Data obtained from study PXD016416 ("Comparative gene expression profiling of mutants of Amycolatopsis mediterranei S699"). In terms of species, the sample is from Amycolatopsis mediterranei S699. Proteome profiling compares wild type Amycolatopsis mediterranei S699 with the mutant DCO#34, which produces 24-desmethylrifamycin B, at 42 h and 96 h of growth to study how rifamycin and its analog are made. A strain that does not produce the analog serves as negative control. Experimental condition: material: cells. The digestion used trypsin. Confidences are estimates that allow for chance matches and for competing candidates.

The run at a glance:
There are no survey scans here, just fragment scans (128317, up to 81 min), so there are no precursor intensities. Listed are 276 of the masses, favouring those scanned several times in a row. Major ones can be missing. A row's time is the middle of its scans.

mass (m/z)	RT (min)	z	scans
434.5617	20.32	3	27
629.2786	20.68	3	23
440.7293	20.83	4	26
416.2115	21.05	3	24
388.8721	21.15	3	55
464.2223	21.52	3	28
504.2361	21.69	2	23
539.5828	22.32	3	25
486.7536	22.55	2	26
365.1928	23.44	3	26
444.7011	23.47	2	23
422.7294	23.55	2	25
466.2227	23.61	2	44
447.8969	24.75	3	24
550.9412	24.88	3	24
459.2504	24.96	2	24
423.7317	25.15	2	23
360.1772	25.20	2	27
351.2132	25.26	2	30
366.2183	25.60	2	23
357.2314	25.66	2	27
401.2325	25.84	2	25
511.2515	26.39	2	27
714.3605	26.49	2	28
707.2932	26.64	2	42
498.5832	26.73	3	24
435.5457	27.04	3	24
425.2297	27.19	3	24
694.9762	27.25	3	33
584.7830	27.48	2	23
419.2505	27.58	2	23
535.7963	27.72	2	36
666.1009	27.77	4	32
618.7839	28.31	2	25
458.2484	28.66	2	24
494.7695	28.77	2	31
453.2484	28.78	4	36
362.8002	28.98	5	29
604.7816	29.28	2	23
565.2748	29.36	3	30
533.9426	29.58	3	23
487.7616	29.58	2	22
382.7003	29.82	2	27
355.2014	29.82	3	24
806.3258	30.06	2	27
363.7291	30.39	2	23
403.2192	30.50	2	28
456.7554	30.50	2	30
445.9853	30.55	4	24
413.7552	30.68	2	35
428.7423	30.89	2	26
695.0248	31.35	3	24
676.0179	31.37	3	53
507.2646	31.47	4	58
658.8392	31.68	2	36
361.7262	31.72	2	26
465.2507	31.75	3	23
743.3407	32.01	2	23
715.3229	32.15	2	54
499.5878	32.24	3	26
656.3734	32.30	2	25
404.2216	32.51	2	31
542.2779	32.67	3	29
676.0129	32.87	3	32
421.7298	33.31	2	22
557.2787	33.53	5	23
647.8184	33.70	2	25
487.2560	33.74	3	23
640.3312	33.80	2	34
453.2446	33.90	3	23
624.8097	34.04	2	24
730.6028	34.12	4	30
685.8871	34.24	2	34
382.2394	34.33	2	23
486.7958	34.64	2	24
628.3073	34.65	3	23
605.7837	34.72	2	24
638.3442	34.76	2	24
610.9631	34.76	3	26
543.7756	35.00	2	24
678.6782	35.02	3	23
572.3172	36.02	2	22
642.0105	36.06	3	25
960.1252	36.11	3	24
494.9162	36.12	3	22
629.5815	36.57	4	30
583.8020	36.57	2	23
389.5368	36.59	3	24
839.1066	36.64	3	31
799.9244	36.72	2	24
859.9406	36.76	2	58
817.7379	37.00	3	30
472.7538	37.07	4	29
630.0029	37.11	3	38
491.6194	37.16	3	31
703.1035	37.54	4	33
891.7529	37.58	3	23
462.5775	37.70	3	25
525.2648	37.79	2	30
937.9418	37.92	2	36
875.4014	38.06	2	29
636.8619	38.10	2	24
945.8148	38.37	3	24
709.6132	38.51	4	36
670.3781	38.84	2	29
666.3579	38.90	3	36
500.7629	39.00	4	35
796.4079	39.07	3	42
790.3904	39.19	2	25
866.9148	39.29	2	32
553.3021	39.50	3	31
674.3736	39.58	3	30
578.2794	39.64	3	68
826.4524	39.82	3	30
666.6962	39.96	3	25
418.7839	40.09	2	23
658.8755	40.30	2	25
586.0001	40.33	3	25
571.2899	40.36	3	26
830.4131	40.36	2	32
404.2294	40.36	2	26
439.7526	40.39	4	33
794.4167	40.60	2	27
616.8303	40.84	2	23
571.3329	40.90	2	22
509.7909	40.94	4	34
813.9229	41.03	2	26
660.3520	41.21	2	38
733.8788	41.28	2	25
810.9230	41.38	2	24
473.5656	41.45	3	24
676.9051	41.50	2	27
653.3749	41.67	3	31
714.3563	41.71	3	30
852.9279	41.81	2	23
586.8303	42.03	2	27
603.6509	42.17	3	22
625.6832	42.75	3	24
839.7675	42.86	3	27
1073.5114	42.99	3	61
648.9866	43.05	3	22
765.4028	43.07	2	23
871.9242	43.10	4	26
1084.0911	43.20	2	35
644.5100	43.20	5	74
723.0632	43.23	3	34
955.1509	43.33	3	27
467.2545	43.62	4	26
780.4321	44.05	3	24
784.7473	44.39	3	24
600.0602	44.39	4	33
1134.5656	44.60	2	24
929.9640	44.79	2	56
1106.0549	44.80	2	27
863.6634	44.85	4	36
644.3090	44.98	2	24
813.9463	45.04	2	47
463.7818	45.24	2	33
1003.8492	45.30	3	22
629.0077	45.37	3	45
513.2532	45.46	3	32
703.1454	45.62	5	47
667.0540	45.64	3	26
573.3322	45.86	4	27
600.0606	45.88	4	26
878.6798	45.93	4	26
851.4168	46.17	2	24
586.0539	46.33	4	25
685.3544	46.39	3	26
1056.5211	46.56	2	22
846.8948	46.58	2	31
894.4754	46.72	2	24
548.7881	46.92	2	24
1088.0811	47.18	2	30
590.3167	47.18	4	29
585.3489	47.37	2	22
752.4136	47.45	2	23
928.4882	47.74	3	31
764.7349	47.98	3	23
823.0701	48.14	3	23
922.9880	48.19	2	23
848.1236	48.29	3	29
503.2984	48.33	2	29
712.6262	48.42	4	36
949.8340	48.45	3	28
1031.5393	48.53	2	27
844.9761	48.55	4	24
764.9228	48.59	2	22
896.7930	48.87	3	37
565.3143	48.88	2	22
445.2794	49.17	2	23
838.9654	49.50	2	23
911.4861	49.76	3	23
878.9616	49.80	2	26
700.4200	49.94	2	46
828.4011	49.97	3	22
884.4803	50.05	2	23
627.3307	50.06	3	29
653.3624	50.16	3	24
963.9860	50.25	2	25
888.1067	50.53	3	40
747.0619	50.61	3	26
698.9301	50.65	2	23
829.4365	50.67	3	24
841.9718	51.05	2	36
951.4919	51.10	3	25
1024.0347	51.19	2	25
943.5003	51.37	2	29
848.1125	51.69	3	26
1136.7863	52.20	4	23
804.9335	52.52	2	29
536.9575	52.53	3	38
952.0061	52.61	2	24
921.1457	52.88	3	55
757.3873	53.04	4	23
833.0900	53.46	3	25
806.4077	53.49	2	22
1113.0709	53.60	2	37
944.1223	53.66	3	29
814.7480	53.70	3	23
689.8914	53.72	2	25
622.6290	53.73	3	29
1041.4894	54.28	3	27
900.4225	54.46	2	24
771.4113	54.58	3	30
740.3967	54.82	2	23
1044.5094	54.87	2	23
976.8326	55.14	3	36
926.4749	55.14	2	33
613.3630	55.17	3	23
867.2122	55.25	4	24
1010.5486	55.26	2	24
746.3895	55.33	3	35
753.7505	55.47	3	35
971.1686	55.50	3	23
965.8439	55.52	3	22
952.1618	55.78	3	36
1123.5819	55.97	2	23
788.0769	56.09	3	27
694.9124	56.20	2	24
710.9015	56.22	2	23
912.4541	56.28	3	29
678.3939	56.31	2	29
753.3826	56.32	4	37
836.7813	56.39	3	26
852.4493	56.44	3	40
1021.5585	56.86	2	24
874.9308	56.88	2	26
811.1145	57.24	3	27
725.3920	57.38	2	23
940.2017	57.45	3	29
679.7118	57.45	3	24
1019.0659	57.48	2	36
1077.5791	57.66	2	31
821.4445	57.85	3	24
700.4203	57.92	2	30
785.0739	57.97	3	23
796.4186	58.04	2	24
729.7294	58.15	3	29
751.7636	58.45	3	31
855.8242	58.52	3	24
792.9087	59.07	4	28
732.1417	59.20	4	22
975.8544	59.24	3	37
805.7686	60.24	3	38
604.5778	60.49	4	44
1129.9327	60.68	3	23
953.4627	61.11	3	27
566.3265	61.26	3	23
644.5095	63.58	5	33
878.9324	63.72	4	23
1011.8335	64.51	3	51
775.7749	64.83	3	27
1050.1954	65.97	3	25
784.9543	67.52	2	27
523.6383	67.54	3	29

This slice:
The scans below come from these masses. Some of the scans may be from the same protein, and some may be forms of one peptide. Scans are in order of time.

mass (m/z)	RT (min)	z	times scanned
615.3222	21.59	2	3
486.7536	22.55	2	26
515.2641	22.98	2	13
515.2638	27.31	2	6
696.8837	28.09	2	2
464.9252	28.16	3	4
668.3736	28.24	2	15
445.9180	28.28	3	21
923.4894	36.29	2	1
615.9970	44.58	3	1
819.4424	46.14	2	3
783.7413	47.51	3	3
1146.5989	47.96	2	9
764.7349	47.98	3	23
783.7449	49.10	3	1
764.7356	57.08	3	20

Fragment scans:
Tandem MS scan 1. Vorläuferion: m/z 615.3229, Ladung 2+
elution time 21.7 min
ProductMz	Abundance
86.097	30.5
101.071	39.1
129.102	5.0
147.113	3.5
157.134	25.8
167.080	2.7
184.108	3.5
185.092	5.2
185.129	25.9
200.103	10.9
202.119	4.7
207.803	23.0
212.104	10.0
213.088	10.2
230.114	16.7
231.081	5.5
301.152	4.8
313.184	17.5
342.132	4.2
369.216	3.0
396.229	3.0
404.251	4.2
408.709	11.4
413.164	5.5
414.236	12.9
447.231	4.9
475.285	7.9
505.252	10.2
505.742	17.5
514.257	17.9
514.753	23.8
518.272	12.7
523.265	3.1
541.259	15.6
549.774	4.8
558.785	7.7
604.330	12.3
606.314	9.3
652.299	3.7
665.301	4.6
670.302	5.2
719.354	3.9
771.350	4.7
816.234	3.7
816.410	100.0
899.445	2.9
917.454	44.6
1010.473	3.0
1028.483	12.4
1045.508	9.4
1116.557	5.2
Candidate: LAQTPDEAKEK (very strong)
Source protein: Succinate--CoA ligase [ADP-forming] subunit beta (sucC, A0A9R0NRH5)
Fragment assignments:
147.113 y1
404.251 y3
475.285 y4
604.330 y5
719.354 y6
816.410 y7
408.709 y7²⁺
917.454 y8
1045.508 y9
523.265 y9²⁺
1116.557 y10
558.785 y10²⁺
185.129 b2
313.184 b3
414.236 b4
129.102 y1-H2O
899.445 y8-H2O
1028.483 y9-NH3
514.257 y9-H2O²⁺
514.753 y9-NH3²⁺
549.774 y10-H2O²⁺
396.229 b4-H2O
157.134 a2
606.314 precursor-H2O²⁺
185.092 internal PD-CO
200.103 internal AQ
202.119 internal QT-CO
212.104 internal QT-H2O
213.088 internal PD
230.114 internal QT
301.152 internal AQT
342.132 internal PDE
413.164 internal PDEA
541.259 internal PDEAK
670.302 internal PDEAKE
86.097 immonium L/I
101.071 immonium Q

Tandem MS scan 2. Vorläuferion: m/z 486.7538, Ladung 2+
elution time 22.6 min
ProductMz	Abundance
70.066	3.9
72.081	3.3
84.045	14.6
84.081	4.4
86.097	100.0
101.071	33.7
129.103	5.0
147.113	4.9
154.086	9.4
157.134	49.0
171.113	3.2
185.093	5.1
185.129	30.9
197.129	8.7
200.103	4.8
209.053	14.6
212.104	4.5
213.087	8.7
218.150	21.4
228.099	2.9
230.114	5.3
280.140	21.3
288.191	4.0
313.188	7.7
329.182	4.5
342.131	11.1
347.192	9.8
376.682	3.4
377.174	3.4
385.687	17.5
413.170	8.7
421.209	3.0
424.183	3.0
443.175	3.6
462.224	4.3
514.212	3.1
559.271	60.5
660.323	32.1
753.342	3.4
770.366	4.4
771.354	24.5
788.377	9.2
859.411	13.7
Against scan 1, this peptide measures about 257.14 Da lighter. Shared peaks include that scan's b2, b3 and y1. Moved by the same mass, divided by the ion's charge: scan 1's y4 to 218.150 (y2 here), y5 to 347.192 (y3 here), y6 to 462.224 (y4 here), y7 to 559.271 (y5 here), y7²⁺ to 280.140 (y5²⁺ here).
Candidate: LAQTPDEAK (very strong)
Source protein: Succinate--CoA ligase [ADP-forming] subunit beta (sucC, A0A9R0NRH5)
Fragment assignments:
147.113 y1
218.150 y2
347.192 y3
462.224 y4
559.271 y5
280.140 y5²⁺
660.323 y6
788.377 y7
859.411 y8
185.129 b2
313.188 b3
129.103 y1-H2O
329.182 y3-H2O
770.366 y7-H2O
771.354 y7-NH3
385.687 y7-H2O²⁺
421.209 y8-H2O²⁺
157.134 a2
185.093 internal PD-CO
200.103 internal AQ
212.104 internal QT-H2O
213.087 internal PD
230.114 internal QT
342.131 internal PDE
413.170 internal PDEA
443.175 internal TPDE
70.066 immonium P
84.045 immonium E-H2O
84.081 immonium K-NH3
86.097 immonium L/I
101.071 immonium Q

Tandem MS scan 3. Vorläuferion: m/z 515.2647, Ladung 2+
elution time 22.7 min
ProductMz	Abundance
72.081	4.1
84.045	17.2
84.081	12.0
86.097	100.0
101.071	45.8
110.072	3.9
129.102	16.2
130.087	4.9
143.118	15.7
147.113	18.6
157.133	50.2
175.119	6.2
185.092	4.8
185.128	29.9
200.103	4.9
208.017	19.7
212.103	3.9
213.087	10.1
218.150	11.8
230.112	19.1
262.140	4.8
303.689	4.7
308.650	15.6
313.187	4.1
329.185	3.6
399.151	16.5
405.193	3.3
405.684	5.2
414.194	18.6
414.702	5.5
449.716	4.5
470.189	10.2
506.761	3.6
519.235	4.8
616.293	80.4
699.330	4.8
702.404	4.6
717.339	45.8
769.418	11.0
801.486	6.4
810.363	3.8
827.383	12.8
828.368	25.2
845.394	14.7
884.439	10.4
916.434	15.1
Compared with scan 2, this peptide measures about 57.02 Da heavier. The peaks in common include scan 2's b2, b3, y1 and y2. Moved by the same mass, divided by the ion's charge: scan 2's y4 to 519.235, y5 to 616.293, y5²⁺ to 308.650, y6 to 717.339, y7 to 845.394.
Candidate: LAQTPD[Carbamidomethyl]EAK (weak); else LAQTPDE[Carbamidomethyl]AK (very weak)
The peaks do not settle the modification site.
Source protein: Succinate--CoA ligase [ADP-forming] subunit beta (sucC, A0A9R0NRH5), if the peptide is right
Fragment assignments, taking the likeliest candidate:
147.113 y1
218.150 y2
519.235 y4
616.293 y5
308.650 y5²⁺
717.339 y6
845.394 y7
916.434 y8
185.128 b2
313.187 b3
129.102 y1-H2O
130.087 y1-NH3
329.185 y3-H2O
699.330 y6-H2O
827.383 y7-H2O
828.368 y7-NH3
414.194 y7-H2O²⁺
449.716 y8-H2O²⁺
157.133 a2
200.103 internal AQ
212.103 internal QT-H2O
230.112 internal QT
399.151 internal PD[Carbamidomethyl]E
470.189 internal PD[Carbamidomethyl]EA
84.045 immonium E-H2O
84.081 immonium K-NH3
86.097 immonium L/I
101.071 immonium Q

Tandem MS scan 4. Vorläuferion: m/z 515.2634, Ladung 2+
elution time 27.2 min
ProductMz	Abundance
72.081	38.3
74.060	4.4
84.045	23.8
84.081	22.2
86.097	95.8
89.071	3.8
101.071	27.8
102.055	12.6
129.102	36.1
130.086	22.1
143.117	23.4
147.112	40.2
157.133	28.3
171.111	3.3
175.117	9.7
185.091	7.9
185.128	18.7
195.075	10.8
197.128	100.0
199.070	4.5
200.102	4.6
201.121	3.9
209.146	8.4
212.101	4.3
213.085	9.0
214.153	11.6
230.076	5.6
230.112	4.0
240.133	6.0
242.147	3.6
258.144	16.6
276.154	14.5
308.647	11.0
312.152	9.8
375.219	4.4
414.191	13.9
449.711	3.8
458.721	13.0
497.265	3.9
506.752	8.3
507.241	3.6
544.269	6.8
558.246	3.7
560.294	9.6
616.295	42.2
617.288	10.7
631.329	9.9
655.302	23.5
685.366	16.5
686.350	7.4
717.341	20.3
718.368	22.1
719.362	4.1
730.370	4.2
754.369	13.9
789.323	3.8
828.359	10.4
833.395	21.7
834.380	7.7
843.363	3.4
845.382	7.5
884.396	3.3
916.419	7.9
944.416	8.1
Candidate: LAQTPD[Carbamidomethyl]EAK (weak); else LAQTPDE[Carbamidomethyl]AK (very weak)
The peaks do not settle the modification site.
Source protein: Succinate--CoA ligase [ADP-forming] subunit beta (sucC, A0A9R0NRH5), if the peptide is right
Fragment assignments, taking the likeliest candidate:
147.112 y1
616.295 y5
308.647 y5²⁺
717.341 y6
458.721 y8²⁺
185.128 b2
129.102 y1-H2O
130.086 y1-NH3
201.121 y2-NH3
828.359 y7-NH3
414.191 y7-H2O²⁺
449.711 y8-H2O²⁺
157.133 a2
506.752 precursor-NH3²⁺
74.060 immonium T
84.045 immonium E-H2O
84.081 immonium K-NH3
86.097 immonium L/I
101.071 immonium Q
102.055 immonium E

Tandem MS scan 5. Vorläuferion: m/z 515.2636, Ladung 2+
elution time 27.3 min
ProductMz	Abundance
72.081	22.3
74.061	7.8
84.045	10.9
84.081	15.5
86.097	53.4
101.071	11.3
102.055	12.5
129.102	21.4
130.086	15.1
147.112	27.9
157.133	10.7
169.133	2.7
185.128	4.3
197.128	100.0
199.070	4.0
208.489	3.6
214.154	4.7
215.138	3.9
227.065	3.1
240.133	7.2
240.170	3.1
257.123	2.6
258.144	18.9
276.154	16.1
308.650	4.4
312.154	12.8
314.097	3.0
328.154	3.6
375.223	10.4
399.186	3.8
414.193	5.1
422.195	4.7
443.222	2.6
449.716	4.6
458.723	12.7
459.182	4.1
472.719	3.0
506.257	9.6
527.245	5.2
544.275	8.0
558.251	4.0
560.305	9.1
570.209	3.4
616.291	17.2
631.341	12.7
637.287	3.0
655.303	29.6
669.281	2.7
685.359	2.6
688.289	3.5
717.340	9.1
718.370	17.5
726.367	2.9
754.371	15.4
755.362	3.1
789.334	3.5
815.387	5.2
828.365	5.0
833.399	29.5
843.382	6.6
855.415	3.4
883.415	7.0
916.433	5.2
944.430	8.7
Candidate: LAQTPD[Carbamidomethyl]EAK (very weak); else LAQTPDE[Carbamidomethyl]AK (very weak)
The peaks do not settle the modification site.
Source protein: Succinate--CoA ligase [ADP-forming] subunit beta (sucC, A0A9R0NRH5), if the peptide is right
Fragment assignments, taking the likeliest candidate:
147.112 y1
616.291 y5
308.650 y5²⁺
717.340 y6
916.433 y8
458.723 y8²⁺
185.128 b2
883.415 b8
129.102 y1-H2O
130.086 y1-NH3
828.365 y7-NH3
414.193 y7-H2O²⁺
449.716 y8-H2O²⁺
157.133 a2
855.415 a8
506.257 precursor-H2O²⁺
74.061 immonium T
84.045 immonium E-H2O
84.081 immonium K-NH3
86.097 immonium L/I
101.071 immonium Q
102.055 immonium E

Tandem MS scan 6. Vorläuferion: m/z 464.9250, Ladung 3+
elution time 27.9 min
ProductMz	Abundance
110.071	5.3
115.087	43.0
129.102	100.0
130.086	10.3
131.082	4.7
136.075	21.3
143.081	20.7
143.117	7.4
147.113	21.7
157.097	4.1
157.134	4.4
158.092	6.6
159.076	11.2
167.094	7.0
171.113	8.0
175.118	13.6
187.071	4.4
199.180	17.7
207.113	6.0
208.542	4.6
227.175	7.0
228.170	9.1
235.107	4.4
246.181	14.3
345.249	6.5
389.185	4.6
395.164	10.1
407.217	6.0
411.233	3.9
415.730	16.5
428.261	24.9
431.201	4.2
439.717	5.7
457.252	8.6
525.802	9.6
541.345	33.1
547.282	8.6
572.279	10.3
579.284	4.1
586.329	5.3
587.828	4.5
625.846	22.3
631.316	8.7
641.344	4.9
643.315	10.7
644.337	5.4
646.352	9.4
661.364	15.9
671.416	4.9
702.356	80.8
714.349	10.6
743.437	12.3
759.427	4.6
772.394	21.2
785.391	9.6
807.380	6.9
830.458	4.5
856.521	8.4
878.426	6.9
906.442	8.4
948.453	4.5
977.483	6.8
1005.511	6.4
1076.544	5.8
Candidate: AAAEH[Carbamidomethyl]IGNQVVVK (moderate); else AAAE[Carbamidomethyl]HIGNQVVVK (very weak)
The peaks do not settle the modification site.
Source protein: Succinate--CoA ligase [ADP-forming] subunit beta (sucC, A0A9R0NRH5), if the peptide is right
Fragment assignments, taking the likeliest candidate:
147.113 y1
246.181 y2
345.249 y3
743.437 y7
856.521 y8
525.802 y9²⁺
625.846 y11²⁺
661.364 y12²⁺
143.081 b2
129.102 y1-H2O
130.086 y1-NH3
228.170 y2-H2O
115.087 a2
395.164 internal AEH[Carbamidomethyl]
110.071 immonium H

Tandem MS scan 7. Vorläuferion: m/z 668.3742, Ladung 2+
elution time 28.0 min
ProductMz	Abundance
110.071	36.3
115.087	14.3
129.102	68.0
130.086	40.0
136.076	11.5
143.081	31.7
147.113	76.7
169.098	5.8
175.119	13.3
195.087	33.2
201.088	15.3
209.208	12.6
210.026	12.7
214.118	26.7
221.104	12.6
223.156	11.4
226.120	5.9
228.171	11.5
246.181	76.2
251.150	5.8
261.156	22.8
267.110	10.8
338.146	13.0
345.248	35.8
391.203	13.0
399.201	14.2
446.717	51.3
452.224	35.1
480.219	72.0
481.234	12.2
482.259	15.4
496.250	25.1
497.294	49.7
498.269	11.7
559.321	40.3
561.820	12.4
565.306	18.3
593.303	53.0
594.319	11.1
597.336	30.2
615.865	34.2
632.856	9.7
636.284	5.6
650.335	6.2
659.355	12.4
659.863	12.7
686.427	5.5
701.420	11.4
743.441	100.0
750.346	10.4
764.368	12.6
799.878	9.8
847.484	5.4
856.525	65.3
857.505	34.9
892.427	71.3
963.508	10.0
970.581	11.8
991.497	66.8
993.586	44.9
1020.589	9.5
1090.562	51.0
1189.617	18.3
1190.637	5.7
Candidate: AAAEHIGNQVVVK (very strong)
Source protein: Succinate--CoA ligase [ADP-forming] subunit beta (sucC, A0A9R0NRH5)
Fragment assignments:
147.113 y1
246.181 y2
345.248 y3
743.441 y7
856.525 y8
993.586 y9
497.294 y9²⁺
561.820 y10²⁺
597.336 y11²⁺
632.856 y12²⁺
143.081 b2
214.118 b3
480.219 b5
593.303 b6
764.368 b8
892.427 b9
446.717 b9²⁺
991.497 b10
496.250 b10²⁺
1090.562 b11
129.102 y1-H2O
130.086 y1-NH3
228.171 y2-H2O
115.087 a2
452.224 a5
565.306 a6
659.863 precursor-NH3²⁺
201.088 internal AE
223.156 internal HI-CO
251.150 internal HI
267.110 internal EH
338.146 internal AEH
399.201 internal GNQV
110.071 immonium H

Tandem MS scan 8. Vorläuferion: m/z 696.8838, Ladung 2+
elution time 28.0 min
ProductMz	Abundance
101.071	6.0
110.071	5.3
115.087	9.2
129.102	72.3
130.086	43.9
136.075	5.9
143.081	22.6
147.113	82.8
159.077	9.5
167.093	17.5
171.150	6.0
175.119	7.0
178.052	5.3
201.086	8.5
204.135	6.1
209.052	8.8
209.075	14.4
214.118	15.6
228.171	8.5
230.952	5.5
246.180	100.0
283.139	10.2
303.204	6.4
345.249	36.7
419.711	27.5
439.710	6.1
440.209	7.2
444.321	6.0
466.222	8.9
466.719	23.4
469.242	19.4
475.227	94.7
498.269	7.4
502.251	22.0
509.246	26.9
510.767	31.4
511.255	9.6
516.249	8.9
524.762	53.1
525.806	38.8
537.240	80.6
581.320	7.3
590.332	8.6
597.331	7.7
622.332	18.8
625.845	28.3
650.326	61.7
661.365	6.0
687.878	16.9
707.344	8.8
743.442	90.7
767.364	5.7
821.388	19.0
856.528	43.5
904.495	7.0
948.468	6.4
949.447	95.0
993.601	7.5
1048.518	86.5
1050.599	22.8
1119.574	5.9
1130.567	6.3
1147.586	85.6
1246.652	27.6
Relative to scan 7, the neutral mass is about 57.02 Da heavier. Recurring here: that scan's b2, b3, y1, y2, y3, y7 and y8. Moved by the same mass, divided by the ion's charge: scan 7's b5 to 537.240, b6 to 650.326, b8 to 821.388, b9 to 949.447, b9²⁺ to 475.227.
Candidate: AAAEH[Carbamidomethyl]IGNQVVVK (moderate)
Source protein: Succinate--CoA ligase [ADP-forming] subunit beta (sucC, A0A9R0NRH5), if the peptide is right
Fragment assignments:
147.113 y1
246.180 y2
345.249 y3
444.321 y4
743.442 y7
856.528 y8
1050.599 y9
525.806 y9²⁺
590.332 y10²⁺
625.845 y11²⁺
661.365 y12²⁺
143.081 b2
214.118 b3
537.240 b5
650.326 b6
707.344 b7
821.388 b8
949.447 b9
475.227 b9²⁺
1048.518 b10
524.762 b10²⁺
1147.586 b11
1246.652 b12
129.102 y1-H2O
130.086 y1-NH3
228.171 y2-H2O
581.320 y10-H2O²⁺
466.222 b9-H2O²⁺
466.719 b9-NH3²⁺
516.249 b10-NH3²⁺
1130.567 b11-NH3
115.087 a2
509.246 a5
622.332 a6
687.878 precursor-H2O²⁺
201.086 internal AE
101.071 immonium Q
110.071 immonium H

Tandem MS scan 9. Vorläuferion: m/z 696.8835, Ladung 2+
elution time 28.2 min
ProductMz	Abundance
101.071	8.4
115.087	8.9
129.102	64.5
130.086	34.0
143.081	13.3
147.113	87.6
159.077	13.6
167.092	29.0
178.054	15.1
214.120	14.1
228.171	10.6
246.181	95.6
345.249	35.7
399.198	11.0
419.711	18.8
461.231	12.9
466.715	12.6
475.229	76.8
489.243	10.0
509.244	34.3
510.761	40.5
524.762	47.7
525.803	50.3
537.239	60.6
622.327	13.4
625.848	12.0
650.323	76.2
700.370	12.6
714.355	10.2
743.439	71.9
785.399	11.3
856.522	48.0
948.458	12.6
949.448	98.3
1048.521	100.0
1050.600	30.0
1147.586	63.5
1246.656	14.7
Relative to scan 7, this peptide measures about 57.02 Da heavier. Recurring here: scan 7's b2, b3, y1, y2, y3, y7 and y8. Shifted by that mass, divided by the ion's charge: that scan's b5 to 537.239, b6 to 650.323, b9 to 949.448, b9²⁺ to 475.229, b10 to 1048.521.
Candidate: AAAEH[Carbamidomethyl]IGNQVVVK (moderate)
Source protein: Succinate--CoA ligase [ADP-forming] subunit beta (sucC, A0A9R0NRH5), if the peptide is right
Fragment assignments:
147.113 y1
246.181 y2
345.249 y3
743.439 y7
856.522 y8
1050.600 y9
525.803 y9²⁺
625.848 y11²⁺
143.081 b2
214.120 b3
537.239 b5
650.323 b6
949.448 b9
475.229 b9²⁺
1048.521 b10
524.762 b10²⁺
1147.586 b11
1246.656 b12
129.102 y1-H2O
130.086 y1-NH3
228.171 y2-H2O
466.715 b9-NH3²⁺
115.087 a2
509.244 a5
622.327 a6
399.198 internal GNQV
101.071 immonium Q

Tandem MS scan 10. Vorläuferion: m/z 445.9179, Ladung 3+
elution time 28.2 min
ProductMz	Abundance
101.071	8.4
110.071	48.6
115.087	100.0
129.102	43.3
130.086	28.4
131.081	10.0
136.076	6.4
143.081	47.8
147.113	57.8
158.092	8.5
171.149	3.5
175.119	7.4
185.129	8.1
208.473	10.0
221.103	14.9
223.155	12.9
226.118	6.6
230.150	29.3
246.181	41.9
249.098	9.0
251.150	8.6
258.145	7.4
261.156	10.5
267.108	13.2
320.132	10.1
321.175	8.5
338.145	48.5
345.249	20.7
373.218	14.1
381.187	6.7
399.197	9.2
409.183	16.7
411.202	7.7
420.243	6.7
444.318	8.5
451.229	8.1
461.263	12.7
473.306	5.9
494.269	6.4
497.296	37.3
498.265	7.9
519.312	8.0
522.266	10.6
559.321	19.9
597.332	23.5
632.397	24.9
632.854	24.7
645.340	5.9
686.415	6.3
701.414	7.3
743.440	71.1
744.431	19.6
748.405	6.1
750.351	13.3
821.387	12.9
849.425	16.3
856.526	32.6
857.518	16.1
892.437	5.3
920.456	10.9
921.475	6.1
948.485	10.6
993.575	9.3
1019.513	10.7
The same neutral mass as scan 7, at another charge and at about the same time. The peaks in common include that scan's y2, y3, y7, y8, y9, y9²⁺, y11²⁺ and y12²⁺.
Candidate: AAAEHIGNQVVVK (very strong)
Source protein: Succinate--CoA ligase [ADP-forming] subunit beta (sucC, A0A9R0NRH5)
Fragment assignments:
147.113 y1
246.181 y2
345.249 y3
444.318 y4
686.415 y6
743.440 y7
856.526 y8
993.575 y9
497.296 y9²⁺
597.332 y11²⁺
632.854 y12²⁺
143.081 b2
129.102 y1-H2O
130.086 y1-NH3
115.087 a2
223.155 internal HI-CO
249.098 internal EH-H2O
251.150 internal HI
267.108 internal EH
338.145 internal AEH
399.197 internal GNQV
409.183 internal AAEH
451.229 internal AEHI
101.071 immonium Q
110.071 immonium H

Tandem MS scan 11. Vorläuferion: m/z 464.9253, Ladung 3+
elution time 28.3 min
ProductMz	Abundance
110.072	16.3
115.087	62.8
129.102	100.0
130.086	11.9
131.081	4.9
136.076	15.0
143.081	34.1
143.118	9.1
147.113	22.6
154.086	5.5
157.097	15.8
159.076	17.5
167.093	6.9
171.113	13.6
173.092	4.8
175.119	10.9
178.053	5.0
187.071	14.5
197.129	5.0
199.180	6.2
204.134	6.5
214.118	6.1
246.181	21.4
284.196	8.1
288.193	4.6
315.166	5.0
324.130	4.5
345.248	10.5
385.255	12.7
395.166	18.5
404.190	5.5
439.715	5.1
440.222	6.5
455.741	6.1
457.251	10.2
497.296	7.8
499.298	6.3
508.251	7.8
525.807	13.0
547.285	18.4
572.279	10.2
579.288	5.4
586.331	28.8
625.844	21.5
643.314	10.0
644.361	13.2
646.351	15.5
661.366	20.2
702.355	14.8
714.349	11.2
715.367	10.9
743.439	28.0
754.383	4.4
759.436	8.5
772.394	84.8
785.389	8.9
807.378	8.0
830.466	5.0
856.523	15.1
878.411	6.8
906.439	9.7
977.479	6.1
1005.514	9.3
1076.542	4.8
Relative to scan 7, the neutral mass is about 57.02 Da heavier. Recurring here: scan 7's b2, b3, y1, y2, y3, y7 and y8. Moved by the same mass, divided by the ion's charge: scan 7's y9²⁺ to 525.807, y11²⁺ to 625.844, y12²⁺ to 661.366.
Candidate: AAAEH[Carbamidomethyl]IGNQVVVK (weak); else AAAE[Carbamidomethyl]HIGNQVVVK (very weak)
The peaks do not settle the modification site.
Source protein: Succinate--CoA ligase [ADP-forming] subunit beta (sucC, A0A9R0NRH5), if the peptide is right
Fragment assignments, taking the likeliest candidate:
147.113 y1
246.181 y2
345.248 y3
743.439 y7
856.523 y8
525.807 y9²⁺
625.844 y11²⁺
661.366 y12²⁺
143.081 b2
214.118 b3
129.102 y1-H2O
130.086 y1-NH3
115.087 a2
395.166 internal AEH[Carbamidomethyl]
508.251 internal AEH[Carbamidomethyl]I
110.072 immonium H

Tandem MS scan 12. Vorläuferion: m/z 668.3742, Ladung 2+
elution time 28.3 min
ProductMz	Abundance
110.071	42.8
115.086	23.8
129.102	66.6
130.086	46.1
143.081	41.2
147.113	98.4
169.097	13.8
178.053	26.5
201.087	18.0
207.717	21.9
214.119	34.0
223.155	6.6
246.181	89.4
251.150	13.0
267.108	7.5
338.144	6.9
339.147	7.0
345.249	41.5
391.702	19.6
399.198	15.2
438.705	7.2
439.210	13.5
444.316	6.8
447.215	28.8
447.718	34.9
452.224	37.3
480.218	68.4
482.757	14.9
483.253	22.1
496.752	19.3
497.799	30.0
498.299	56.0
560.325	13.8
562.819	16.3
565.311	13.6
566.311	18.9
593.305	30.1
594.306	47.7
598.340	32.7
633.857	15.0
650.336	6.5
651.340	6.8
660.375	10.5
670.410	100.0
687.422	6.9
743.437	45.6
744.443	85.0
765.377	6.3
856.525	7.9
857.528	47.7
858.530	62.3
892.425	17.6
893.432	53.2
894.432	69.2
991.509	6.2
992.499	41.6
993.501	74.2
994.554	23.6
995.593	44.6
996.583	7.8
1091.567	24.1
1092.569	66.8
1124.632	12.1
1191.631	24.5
Same precursor as scan 7 and at about the same time. Recurring here: that scan's b6, b9, b10, y1, y2, y3, y7 and y8.
Candidate: AAAEHIGNQVVVK (very strong)
Source protein: Succinate--CoA ligase [ADP-forming] subunit beta (sucC, A0A9R0NRH5)
Fragment assignments:
147.113 y1
246.181 y2
345.249 y3
444.316 y4
743.437 y7
856.525 y8
143.081 b2
214.119 b3
480.218 b5
593.305 b6
650.336 b7
892.425 b9
991.509 b10
129.102 y1-H2O
130.086 y1-NH3
115.086 a2
452.224 a5
565.311 a6
338.144 internal AEH
399.198 internal GNQV
110.071 immonium H

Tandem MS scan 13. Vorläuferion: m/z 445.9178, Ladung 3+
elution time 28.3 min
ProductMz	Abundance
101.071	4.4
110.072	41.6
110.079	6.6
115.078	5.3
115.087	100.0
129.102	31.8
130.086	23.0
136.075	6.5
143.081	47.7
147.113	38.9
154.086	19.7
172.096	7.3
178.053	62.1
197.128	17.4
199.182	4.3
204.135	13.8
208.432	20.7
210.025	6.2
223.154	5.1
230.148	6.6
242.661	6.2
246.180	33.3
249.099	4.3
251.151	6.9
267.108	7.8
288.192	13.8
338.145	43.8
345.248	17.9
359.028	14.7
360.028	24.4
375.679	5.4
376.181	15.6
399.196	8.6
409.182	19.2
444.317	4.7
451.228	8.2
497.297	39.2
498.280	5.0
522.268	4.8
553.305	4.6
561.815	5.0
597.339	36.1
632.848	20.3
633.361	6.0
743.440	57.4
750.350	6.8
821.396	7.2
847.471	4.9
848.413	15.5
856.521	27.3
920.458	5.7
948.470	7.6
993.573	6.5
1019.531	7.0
The same precursor as scan 10 and at about the same time. Shared peaks include scan 10's y3, y4, y7, y8, y9, y9²⁺, y11²⁺ and y12²⁺.
Candidate: AAAEHIGNQVVVK (very strong)
Source protein: Succinate--CoA ligase [ADP-forming] subunit beta (sucC, A0A9R0NRH5)
Fragment assignments:
147.113 y1
246.180 y2
345.248 y3
444.317 y4
743.440 y7
856.521 y8
993.573 y9
497.297 y9²⁺
561.815 y10²⁺
597.339 y11²⁺
632.848 y12²⁺
143.081 b2
129.102 y1-H2O
130.086 y1-NH3
553.305 y10-NH3²⁺
115.087 a2
223.154 internal HI-CO
249.099 internal EH-H2O
251.151 internal HI
267.108 internal EH
338.145 internal AEH
399.196 internal GNQV
409.182 internal AAEH
451.228 internal AEHI
101.071 immonium Q
110.072 immonium H

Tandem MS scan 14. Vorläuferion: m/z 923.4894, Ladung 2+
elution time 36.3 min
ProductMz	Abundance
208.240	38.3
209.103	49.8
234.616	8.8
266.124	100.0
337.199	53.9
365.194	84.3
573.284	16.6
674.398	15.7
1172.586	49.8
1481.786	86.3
Candidate: AHGVPVLPGSVASTPEEAK (strong)
Source protein: Succinate--CoA ligase [ADP-forming] subunit beta (sucC, A0A9R0NRH5)
Fragment assignments:
573.284 y5
1172.586 y12
1481.786 y15
209.103 b2
266.124 b3
365.194 b4
674.398 b7
337.199 a4

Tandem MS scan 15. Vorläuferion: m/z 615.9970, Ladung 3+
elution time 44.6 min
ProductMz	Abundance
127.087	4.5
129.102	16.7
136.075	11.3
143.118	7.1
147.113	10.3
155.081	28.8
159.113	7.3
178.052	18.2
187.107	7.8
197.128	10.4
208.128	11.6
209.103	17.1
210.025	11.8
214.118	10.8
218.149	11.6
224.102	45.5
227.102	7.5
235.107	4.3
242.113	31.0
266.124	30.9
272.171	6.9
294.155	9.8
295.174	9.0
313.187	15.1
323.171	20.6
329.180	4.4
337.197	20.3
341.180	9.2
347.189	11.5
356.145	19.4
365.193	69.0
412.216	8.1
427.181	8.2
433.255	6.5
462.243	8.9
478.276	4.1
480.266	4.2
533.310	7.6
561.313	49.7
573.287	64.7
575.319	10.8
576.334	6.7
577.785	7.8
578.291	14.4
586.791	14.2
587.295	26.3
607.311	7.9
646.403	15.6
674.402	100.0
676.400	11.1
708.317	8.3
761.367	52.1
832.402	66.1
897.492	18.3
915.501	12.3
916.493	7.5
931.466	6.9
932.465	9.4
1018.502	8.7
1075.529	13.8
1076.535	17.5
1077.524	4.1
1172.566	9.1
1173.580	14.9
Same neutral mass as scan 14, at another charge, but 8 min later. Recurring here: that scan's b2, b3, b4, b7, y5 and y12.
Candidate: AHGVPVLPGSVASTPEEAK (very strong)
Source protein: Succinate--CoA ligase [ADP-forming] subunit beta (sucC, A0A9R0NRH5)
Fragment assignments:
147.113 y1
218.149 y2
347.189 y3
573.287 y5
761.367 y7
832.402 y8
931.466 y9
1018.502 y10
1075.529 y11
1172.566 y12
586.791 y12²⁺
209.103 b2
266.124 b3
365.193 b4
462.243 b5
561.313 b6
674.402 b7
915.501 b10
129.102 y1-H2O
329.180 y3-H2O
577.785 y12-H2O²⁺
897.492 b10-H2O
337.197 a4
646.403 a7
127.087 internal PG-CO
155.081 internal PG
159.113 internal SV-CO
187.107 internal SV
197.128 internal VP
224.102 internal PGS-H2O
227.102 internal PE
242.113 internal PGS
294.155 internal HGV
341.180 internal PGSV
356.145 internal PEE
412.216 internal PGSVA
427.181 internal PEEA
1076.535 y11 13C

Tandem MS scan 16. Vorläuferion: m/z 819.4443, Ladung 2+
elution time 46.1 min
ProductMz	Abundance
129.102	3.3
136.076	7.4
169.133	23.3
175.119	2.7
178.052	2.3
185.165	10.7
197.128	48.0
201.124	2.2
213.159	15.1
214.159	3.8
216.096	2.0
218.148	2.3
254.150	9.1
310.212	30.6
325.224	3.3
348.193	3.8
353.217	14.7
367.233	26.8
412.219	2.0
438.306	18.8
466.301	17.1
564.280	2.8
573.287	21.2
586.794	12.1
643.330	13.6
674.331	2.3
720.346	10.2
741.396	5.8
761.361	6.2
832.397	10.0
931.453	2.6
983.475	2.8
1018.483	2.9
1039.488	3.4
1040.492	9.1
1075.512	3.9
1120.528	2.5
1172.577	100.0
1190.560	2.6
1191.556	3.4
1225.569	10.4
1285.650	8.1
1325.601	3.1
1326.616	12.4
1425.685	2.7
Against scan 14, this peptide measures about 208.09 Da lighter. The peaks in common include scan 14's y5 and y12. Shifted by that mass: that scan's b7 to 466.301 (b5 here).
Candidate: GVPVLPGSVASTPEEAK (very strong)
Source protein: Succinate--CoA ligase [ADP-forming] subunit beta (sucC, A0A9R0NRH5)
Fragment assignments:
218.148 y2
573.287 y5
674.331 y6
761.361 y7
832.397 y8
931.453 y9
1018.483 y10
1075.512 y11
1172.577 y12
586.794 y12²⁺
1285.650 y13
643.330 y13²⁺
741.396 y15²⁺
254.150 b3
353.217 b4
466.301 b5
201.124 y2-NH3
129.102 a2
325.224 a4
438.306 a5
169.133 internal VP-CO
185.165 internal VL-CO
197.128 internal VP
213.159 internal VL
310.212 internal PVL
367.233 internal VLPG
412.219 internal PGSVA

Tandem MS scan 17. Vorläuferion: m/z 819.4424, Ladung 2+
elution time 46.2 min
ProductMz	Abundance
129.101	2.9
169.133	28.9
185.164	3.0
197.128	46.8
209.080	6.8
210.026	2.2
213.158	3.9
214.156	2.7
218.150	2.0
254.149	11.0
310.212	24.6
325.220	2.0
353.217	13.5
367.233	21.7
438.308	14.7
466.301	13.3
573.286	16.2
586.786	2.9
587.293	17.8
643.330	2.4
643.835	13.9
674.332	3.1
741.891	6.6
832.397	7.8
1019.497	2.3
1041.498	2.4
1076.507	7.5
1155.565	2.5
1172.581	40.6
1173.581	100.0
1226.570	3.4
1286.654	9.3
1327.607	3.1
Same precursor as scan 16 and at about the same time. Shared peaks include scan 16's b5, y2, y5, y6, y8, y12, y12²⁺ and y13²⁺.
Candidate: GVPVLPGSVASTPEEAK (strong)
Source protein: Succinate--CoA ligase [ADP-forming] subunit beta (sucC, A0A9R0NRH5)
Fragment assignments:
218.150 y2
573.286 y5
674.332 y6
832.397 y8
1172.581 y12
586.786 y12²⁺
643.330 y13²⁺
254.149 b3
353.217 b4
466.301 b5
1155.565 y12-NH3
129.101 a2
325.220 a4
438.308 a5
310.212 internal PVL
367.233 internal VLPG

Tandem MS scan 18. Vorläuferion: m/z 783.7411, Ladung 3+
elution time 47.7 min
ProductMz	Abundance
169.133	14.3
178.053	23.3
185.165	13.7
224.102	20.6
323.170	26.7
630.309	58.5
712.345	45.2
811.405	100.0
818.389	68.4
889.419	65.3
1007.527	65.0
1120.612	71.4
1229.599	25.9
Candidate: DLFAAHGVPVLPGSVASTPEE[Carbamidomethyl]AK (very weak); else DLFAAHGVPVLPGSVASTPE[Carbamidomethyl]EAK (very weak)
The peaks do not settle the modification site.
Source protein: Succinate--CoA ligase [ADP-forming] subunit beta (sucC, A0A9R0NRH5), if the peptide is right
Fragment assignments, taking the likeliest candidate:
630.309 y5
818.389 y7
889.419 y8
1229.599 y12
712.345 b7
811.405 b8
1007.527 b10
1120.612 b11

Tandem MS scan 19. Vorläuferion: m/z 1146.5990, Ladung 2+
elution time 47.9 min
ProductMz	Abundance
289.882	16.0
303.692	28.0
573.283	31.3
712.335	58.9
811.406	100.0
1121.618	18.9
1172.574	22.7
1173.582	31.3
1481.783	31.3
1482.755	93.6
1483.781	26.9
Relative to scan 15, this peptide measures about 446.21 Da heavier. The peaks in common include scan 15's y5 and y12. Shifted by that mass: that scan's b3 to 712.335 (b7 here), b4 to 811.406 (b8 here).
Candidate: DLFAAHGVPVLPGSVASTPEEAK (weak)
Source protein: Succinate--CoA ligase [ADP-forming] subunit beta (sucC, A0A9R0NRH5), if the peptide is right
Fragment assignments:
573.283 y5
1172.574 y12
1481.783 y15
712.335 b7
811.406 b8
1173.582 y12 13C

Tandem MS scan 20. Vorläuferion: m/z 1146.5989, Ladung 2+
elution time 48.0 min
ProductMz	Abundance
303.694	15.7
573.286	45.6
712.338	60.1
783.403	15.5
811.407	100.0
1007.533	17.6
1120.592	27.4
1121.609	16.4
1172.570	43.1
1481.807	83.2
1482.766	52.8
Compared with scan 15, this peptide measures about 446.21 Da heavier. Recurring here: that scan's y5 and y12. Moved by the same mass: scan 15's b3 to 712.338 (b7 here), b4 to 811.407 (b8 here), b6 to 1007.533 (b10 here).
Candidate: DLFAAHGVPVLPGSVASTPEEAK (weak)
Source protein: Succinate--CoA ligase [ADP-forming] subunit beta (sucC, A0A9R0NRH5), if the peptide is right
Fragment assignments:
573.286 y5
1172.570 y12
712.338 b7
811.407 b8
1007.533 b10

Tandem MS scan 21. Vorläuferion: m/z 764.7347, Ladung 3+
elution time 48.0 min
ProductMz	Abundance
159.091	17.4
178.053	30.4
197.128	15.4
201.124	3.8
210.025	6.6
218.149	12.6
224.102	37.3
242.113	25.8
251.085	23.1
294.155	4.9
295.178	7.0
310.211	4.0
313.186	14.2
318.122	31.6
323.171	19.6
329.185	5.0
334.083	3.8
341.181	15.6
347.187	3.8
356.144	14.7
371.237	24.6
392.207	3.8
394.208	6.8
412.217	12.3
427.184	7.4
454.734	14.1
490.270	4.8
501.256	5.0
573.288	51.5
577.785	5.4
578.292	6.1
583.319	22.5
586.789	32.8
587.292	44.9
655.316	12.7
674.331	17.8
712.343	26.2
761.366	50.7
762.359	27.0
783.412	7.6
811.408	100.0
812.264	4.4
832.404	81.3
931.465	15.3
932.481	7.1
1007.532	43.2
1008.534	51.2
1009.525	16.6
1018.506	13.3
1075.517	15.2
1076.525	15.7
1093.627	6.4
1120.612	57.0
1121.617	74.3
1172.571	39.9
Compared with scan 15, the neutral mass is about 446.21 Da heavier. The peaks in common include that scan's y5, y7, y8, y9, y10, y11, y12 and y12²⁺. Moved by the same mass: scan 15's b2 to 655.316 (b6 here), b3 to 712.343 (b7 here), b4 to 811.408 (b8 here), b6 to 1007.532 (b10 here), b7 to 1120.612 (b11 here).
Candidate: DLFAAHGVPVLPGSVASTPEEAK (very strong)
Source protein: Succinate--CoA ligase [ADP-forming] subunit beta (sucC, A0A9R0NRH5)
Fragment assignments:
218.149 y2
347.187 y3
573.288 y5
674.331 y6
761.366 y7
832.404 y8
931.465 y9
1018.506 y10
1075.517 y11
1172.571 y12
586.789 y12²⁺
655.316 b6
712.343 b7
811.408 b8
454.734 b9²⁺
1007.532 b10
1120.612 b11
329.185 y3-H2O
577.785 y12-H2O²⁺
201.124 a2
783.412 a8
197.128 internal VP
224.102 internal PGS-H2O
242.113 internal PGS
294.155 internal HGV
310.211 internal PVL
341.181 internal PGSV
356.144 internal PEE
412.217 internal PGSVA
427.184 internal PEEA
578.292 y12-H2O²⁺ 13C
587.292 y12²⁺ 13C
1008.534 b10 13C
1076.525 y11 13C
1121.617 b11 13C

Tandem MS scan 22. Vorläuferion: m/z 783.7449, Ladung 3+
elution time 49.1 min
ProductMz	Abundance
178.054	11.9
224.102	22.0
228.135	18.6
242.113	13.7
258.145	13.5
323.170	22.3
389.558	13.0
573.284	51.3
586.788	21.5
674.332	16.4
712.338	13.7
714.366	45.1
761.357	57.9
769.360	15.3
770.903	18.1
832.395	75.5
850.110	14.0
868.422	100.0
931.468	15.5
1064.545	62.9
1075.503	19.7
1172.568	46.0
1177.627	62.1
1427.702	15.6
Candidate: DLFAAH[Carbamidomethyl]GVPVLPGSVASTPEEAK (very weak); else D[Carbamidomethyl]LFAAHGVPVLPGSVASTPEEAK (very weak); else [Carbamidomethyl]-DLFAAHGVPVLPGSVASTPEEAK (very weak)
The peaks do not settle the modification site.
Source protein: Succinate--CoA ligase [ADP-forming] subunit beta (sucC, A0A9R0NRH5), if the peptide is right
Fragment assignments, taking the likeliest candidate:
573.284 y5
674.332 y6
761.357 y7
832.395 y8
931.468 y9
1075.503 y11
1172.568 y12
586.788 y12²⁺
712.338 b6
769.360 b7
868.422 b8
1064.545 b10
1177.627 b11
224.102 internal PGS-H2O
242.113 internal PGS
258.145 internal SVA

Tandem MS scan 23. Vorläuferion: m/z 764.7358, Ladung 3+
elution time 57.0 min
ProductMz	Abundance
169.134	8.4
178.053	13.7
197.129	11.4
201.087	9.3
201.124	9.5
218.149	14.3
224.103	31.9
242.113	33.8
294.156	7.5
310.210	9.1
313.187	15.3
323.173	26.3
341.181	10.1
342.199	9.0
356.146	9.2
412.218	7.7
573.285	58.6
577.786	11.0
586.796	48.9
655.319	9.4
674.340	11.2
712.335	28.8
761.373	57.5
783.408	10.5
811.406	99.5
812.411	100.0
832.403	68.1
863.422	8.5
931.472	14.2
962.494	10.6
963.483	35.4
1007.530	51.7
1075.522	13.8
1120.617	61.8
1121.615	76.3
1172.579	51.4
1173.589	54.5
Same precursor as scan 21, but 9 min later. Shared peaks include scan 21's y5, y6, y7, y8, y9, y11, y12 and y12²⁺.
Candidate: DLFAAHGVPVLPGSVASTPEEAK (very strong)
Source protein: Succinate--CoA ligase [ADP-forming] subunit beta (sucC, A0A9R0NRH5)
Fragment assignments:
218.149 y2
573.285 y5
674.340 y6
761.373 y7
832.403 y8
931.472 y9
1075.522 y11
1172.579 y12
586.796 y12²⁺
655.319 b6
712.335 b7
811.406 b8
1007.530 b10
1120.617 b11
577.786 y12-H2O²⁺
201.124 a2
783.408 a8
169.134 internal VP-CO
197.129 internal VP
201.087 internal EA
224.103 internal PGS-H2O
242.113 internal PGS
294.156 internal HGV
310.210 internal PVL
341.181 internal PGSV
356.146 internal PEE
412.218 internal PGSVA
812.411 b8 13C
1121.615 b11 13C
1173.589 y12 13C

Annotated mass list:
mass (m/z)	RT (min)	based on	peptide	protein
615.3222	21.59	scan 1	LAQTPDEAKEK	sucC
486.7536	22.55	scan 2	LAQTPDEAK	sucC
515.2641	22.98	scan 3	LAQTPD[Carbamidomethyl]EAK (uncertain)	sucC, if the peptide is right
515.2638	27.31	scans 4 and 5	LAQTPD[Carbamidomethyl]EAK (only a guess)	sucC, if the peptide is right
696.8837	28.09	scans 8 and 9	AAAEH[Carbamidomethyl]IGNQVVVK (uncertain)	sucC, if the peptide is right
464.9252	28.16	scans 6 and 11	AAAEH[Carbamidomethyl]IGNQVVVK (uncertain)	sucC, if the peptide is right
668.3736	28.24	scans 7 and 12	AAAEHIGNQVVVK	sucC
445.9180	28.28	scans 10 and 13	AAAEHIGNQVVVK	sucC
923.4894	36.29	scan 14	AHGVPVLPGSVASTPEEAK	sucC
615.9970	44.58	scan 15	AHGVPVLPGSVASTPEEAK	sucC
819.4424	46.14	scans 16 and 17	GVPVLPGSVASTPEEAK	sucC
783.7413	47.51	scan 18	DLFAAHGVPVLPGSVASTPEE[Carbamidomethyl]AK (only a guess)	sucC, if the peptide is right
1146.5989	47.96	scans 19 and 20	DLFAAHGVPVLPGSVASTPEEAK (uncertain)	sucC, if the peptide is right
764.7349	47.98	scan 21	DLFAAHGVPVLPGSVASTPEEAK	sucC
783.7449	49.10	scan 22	DLFAAH[Carbamidomethyl]GVPVLPGSVASTPEEAK (only a guess)	sucC, if the peptide is right
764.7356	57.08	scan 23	DLFAAHGVPVLPGSVASTPEEAK	sucC

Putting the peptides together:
- Scans 1, 2, 7, 10, 12, 13, 14, 15, 16, 17, 21 and 23: 6 peptides of Succinate--CoA ligase [ADP-forming] subunit beta (sucC, A0A9R0NRH5). These scans cover residues 10-45 and 61-71 of its 389 residues. Scans 3, 4, 5, 6, 8, 9, 11, 18, 19, 20 and 22 may belong here too.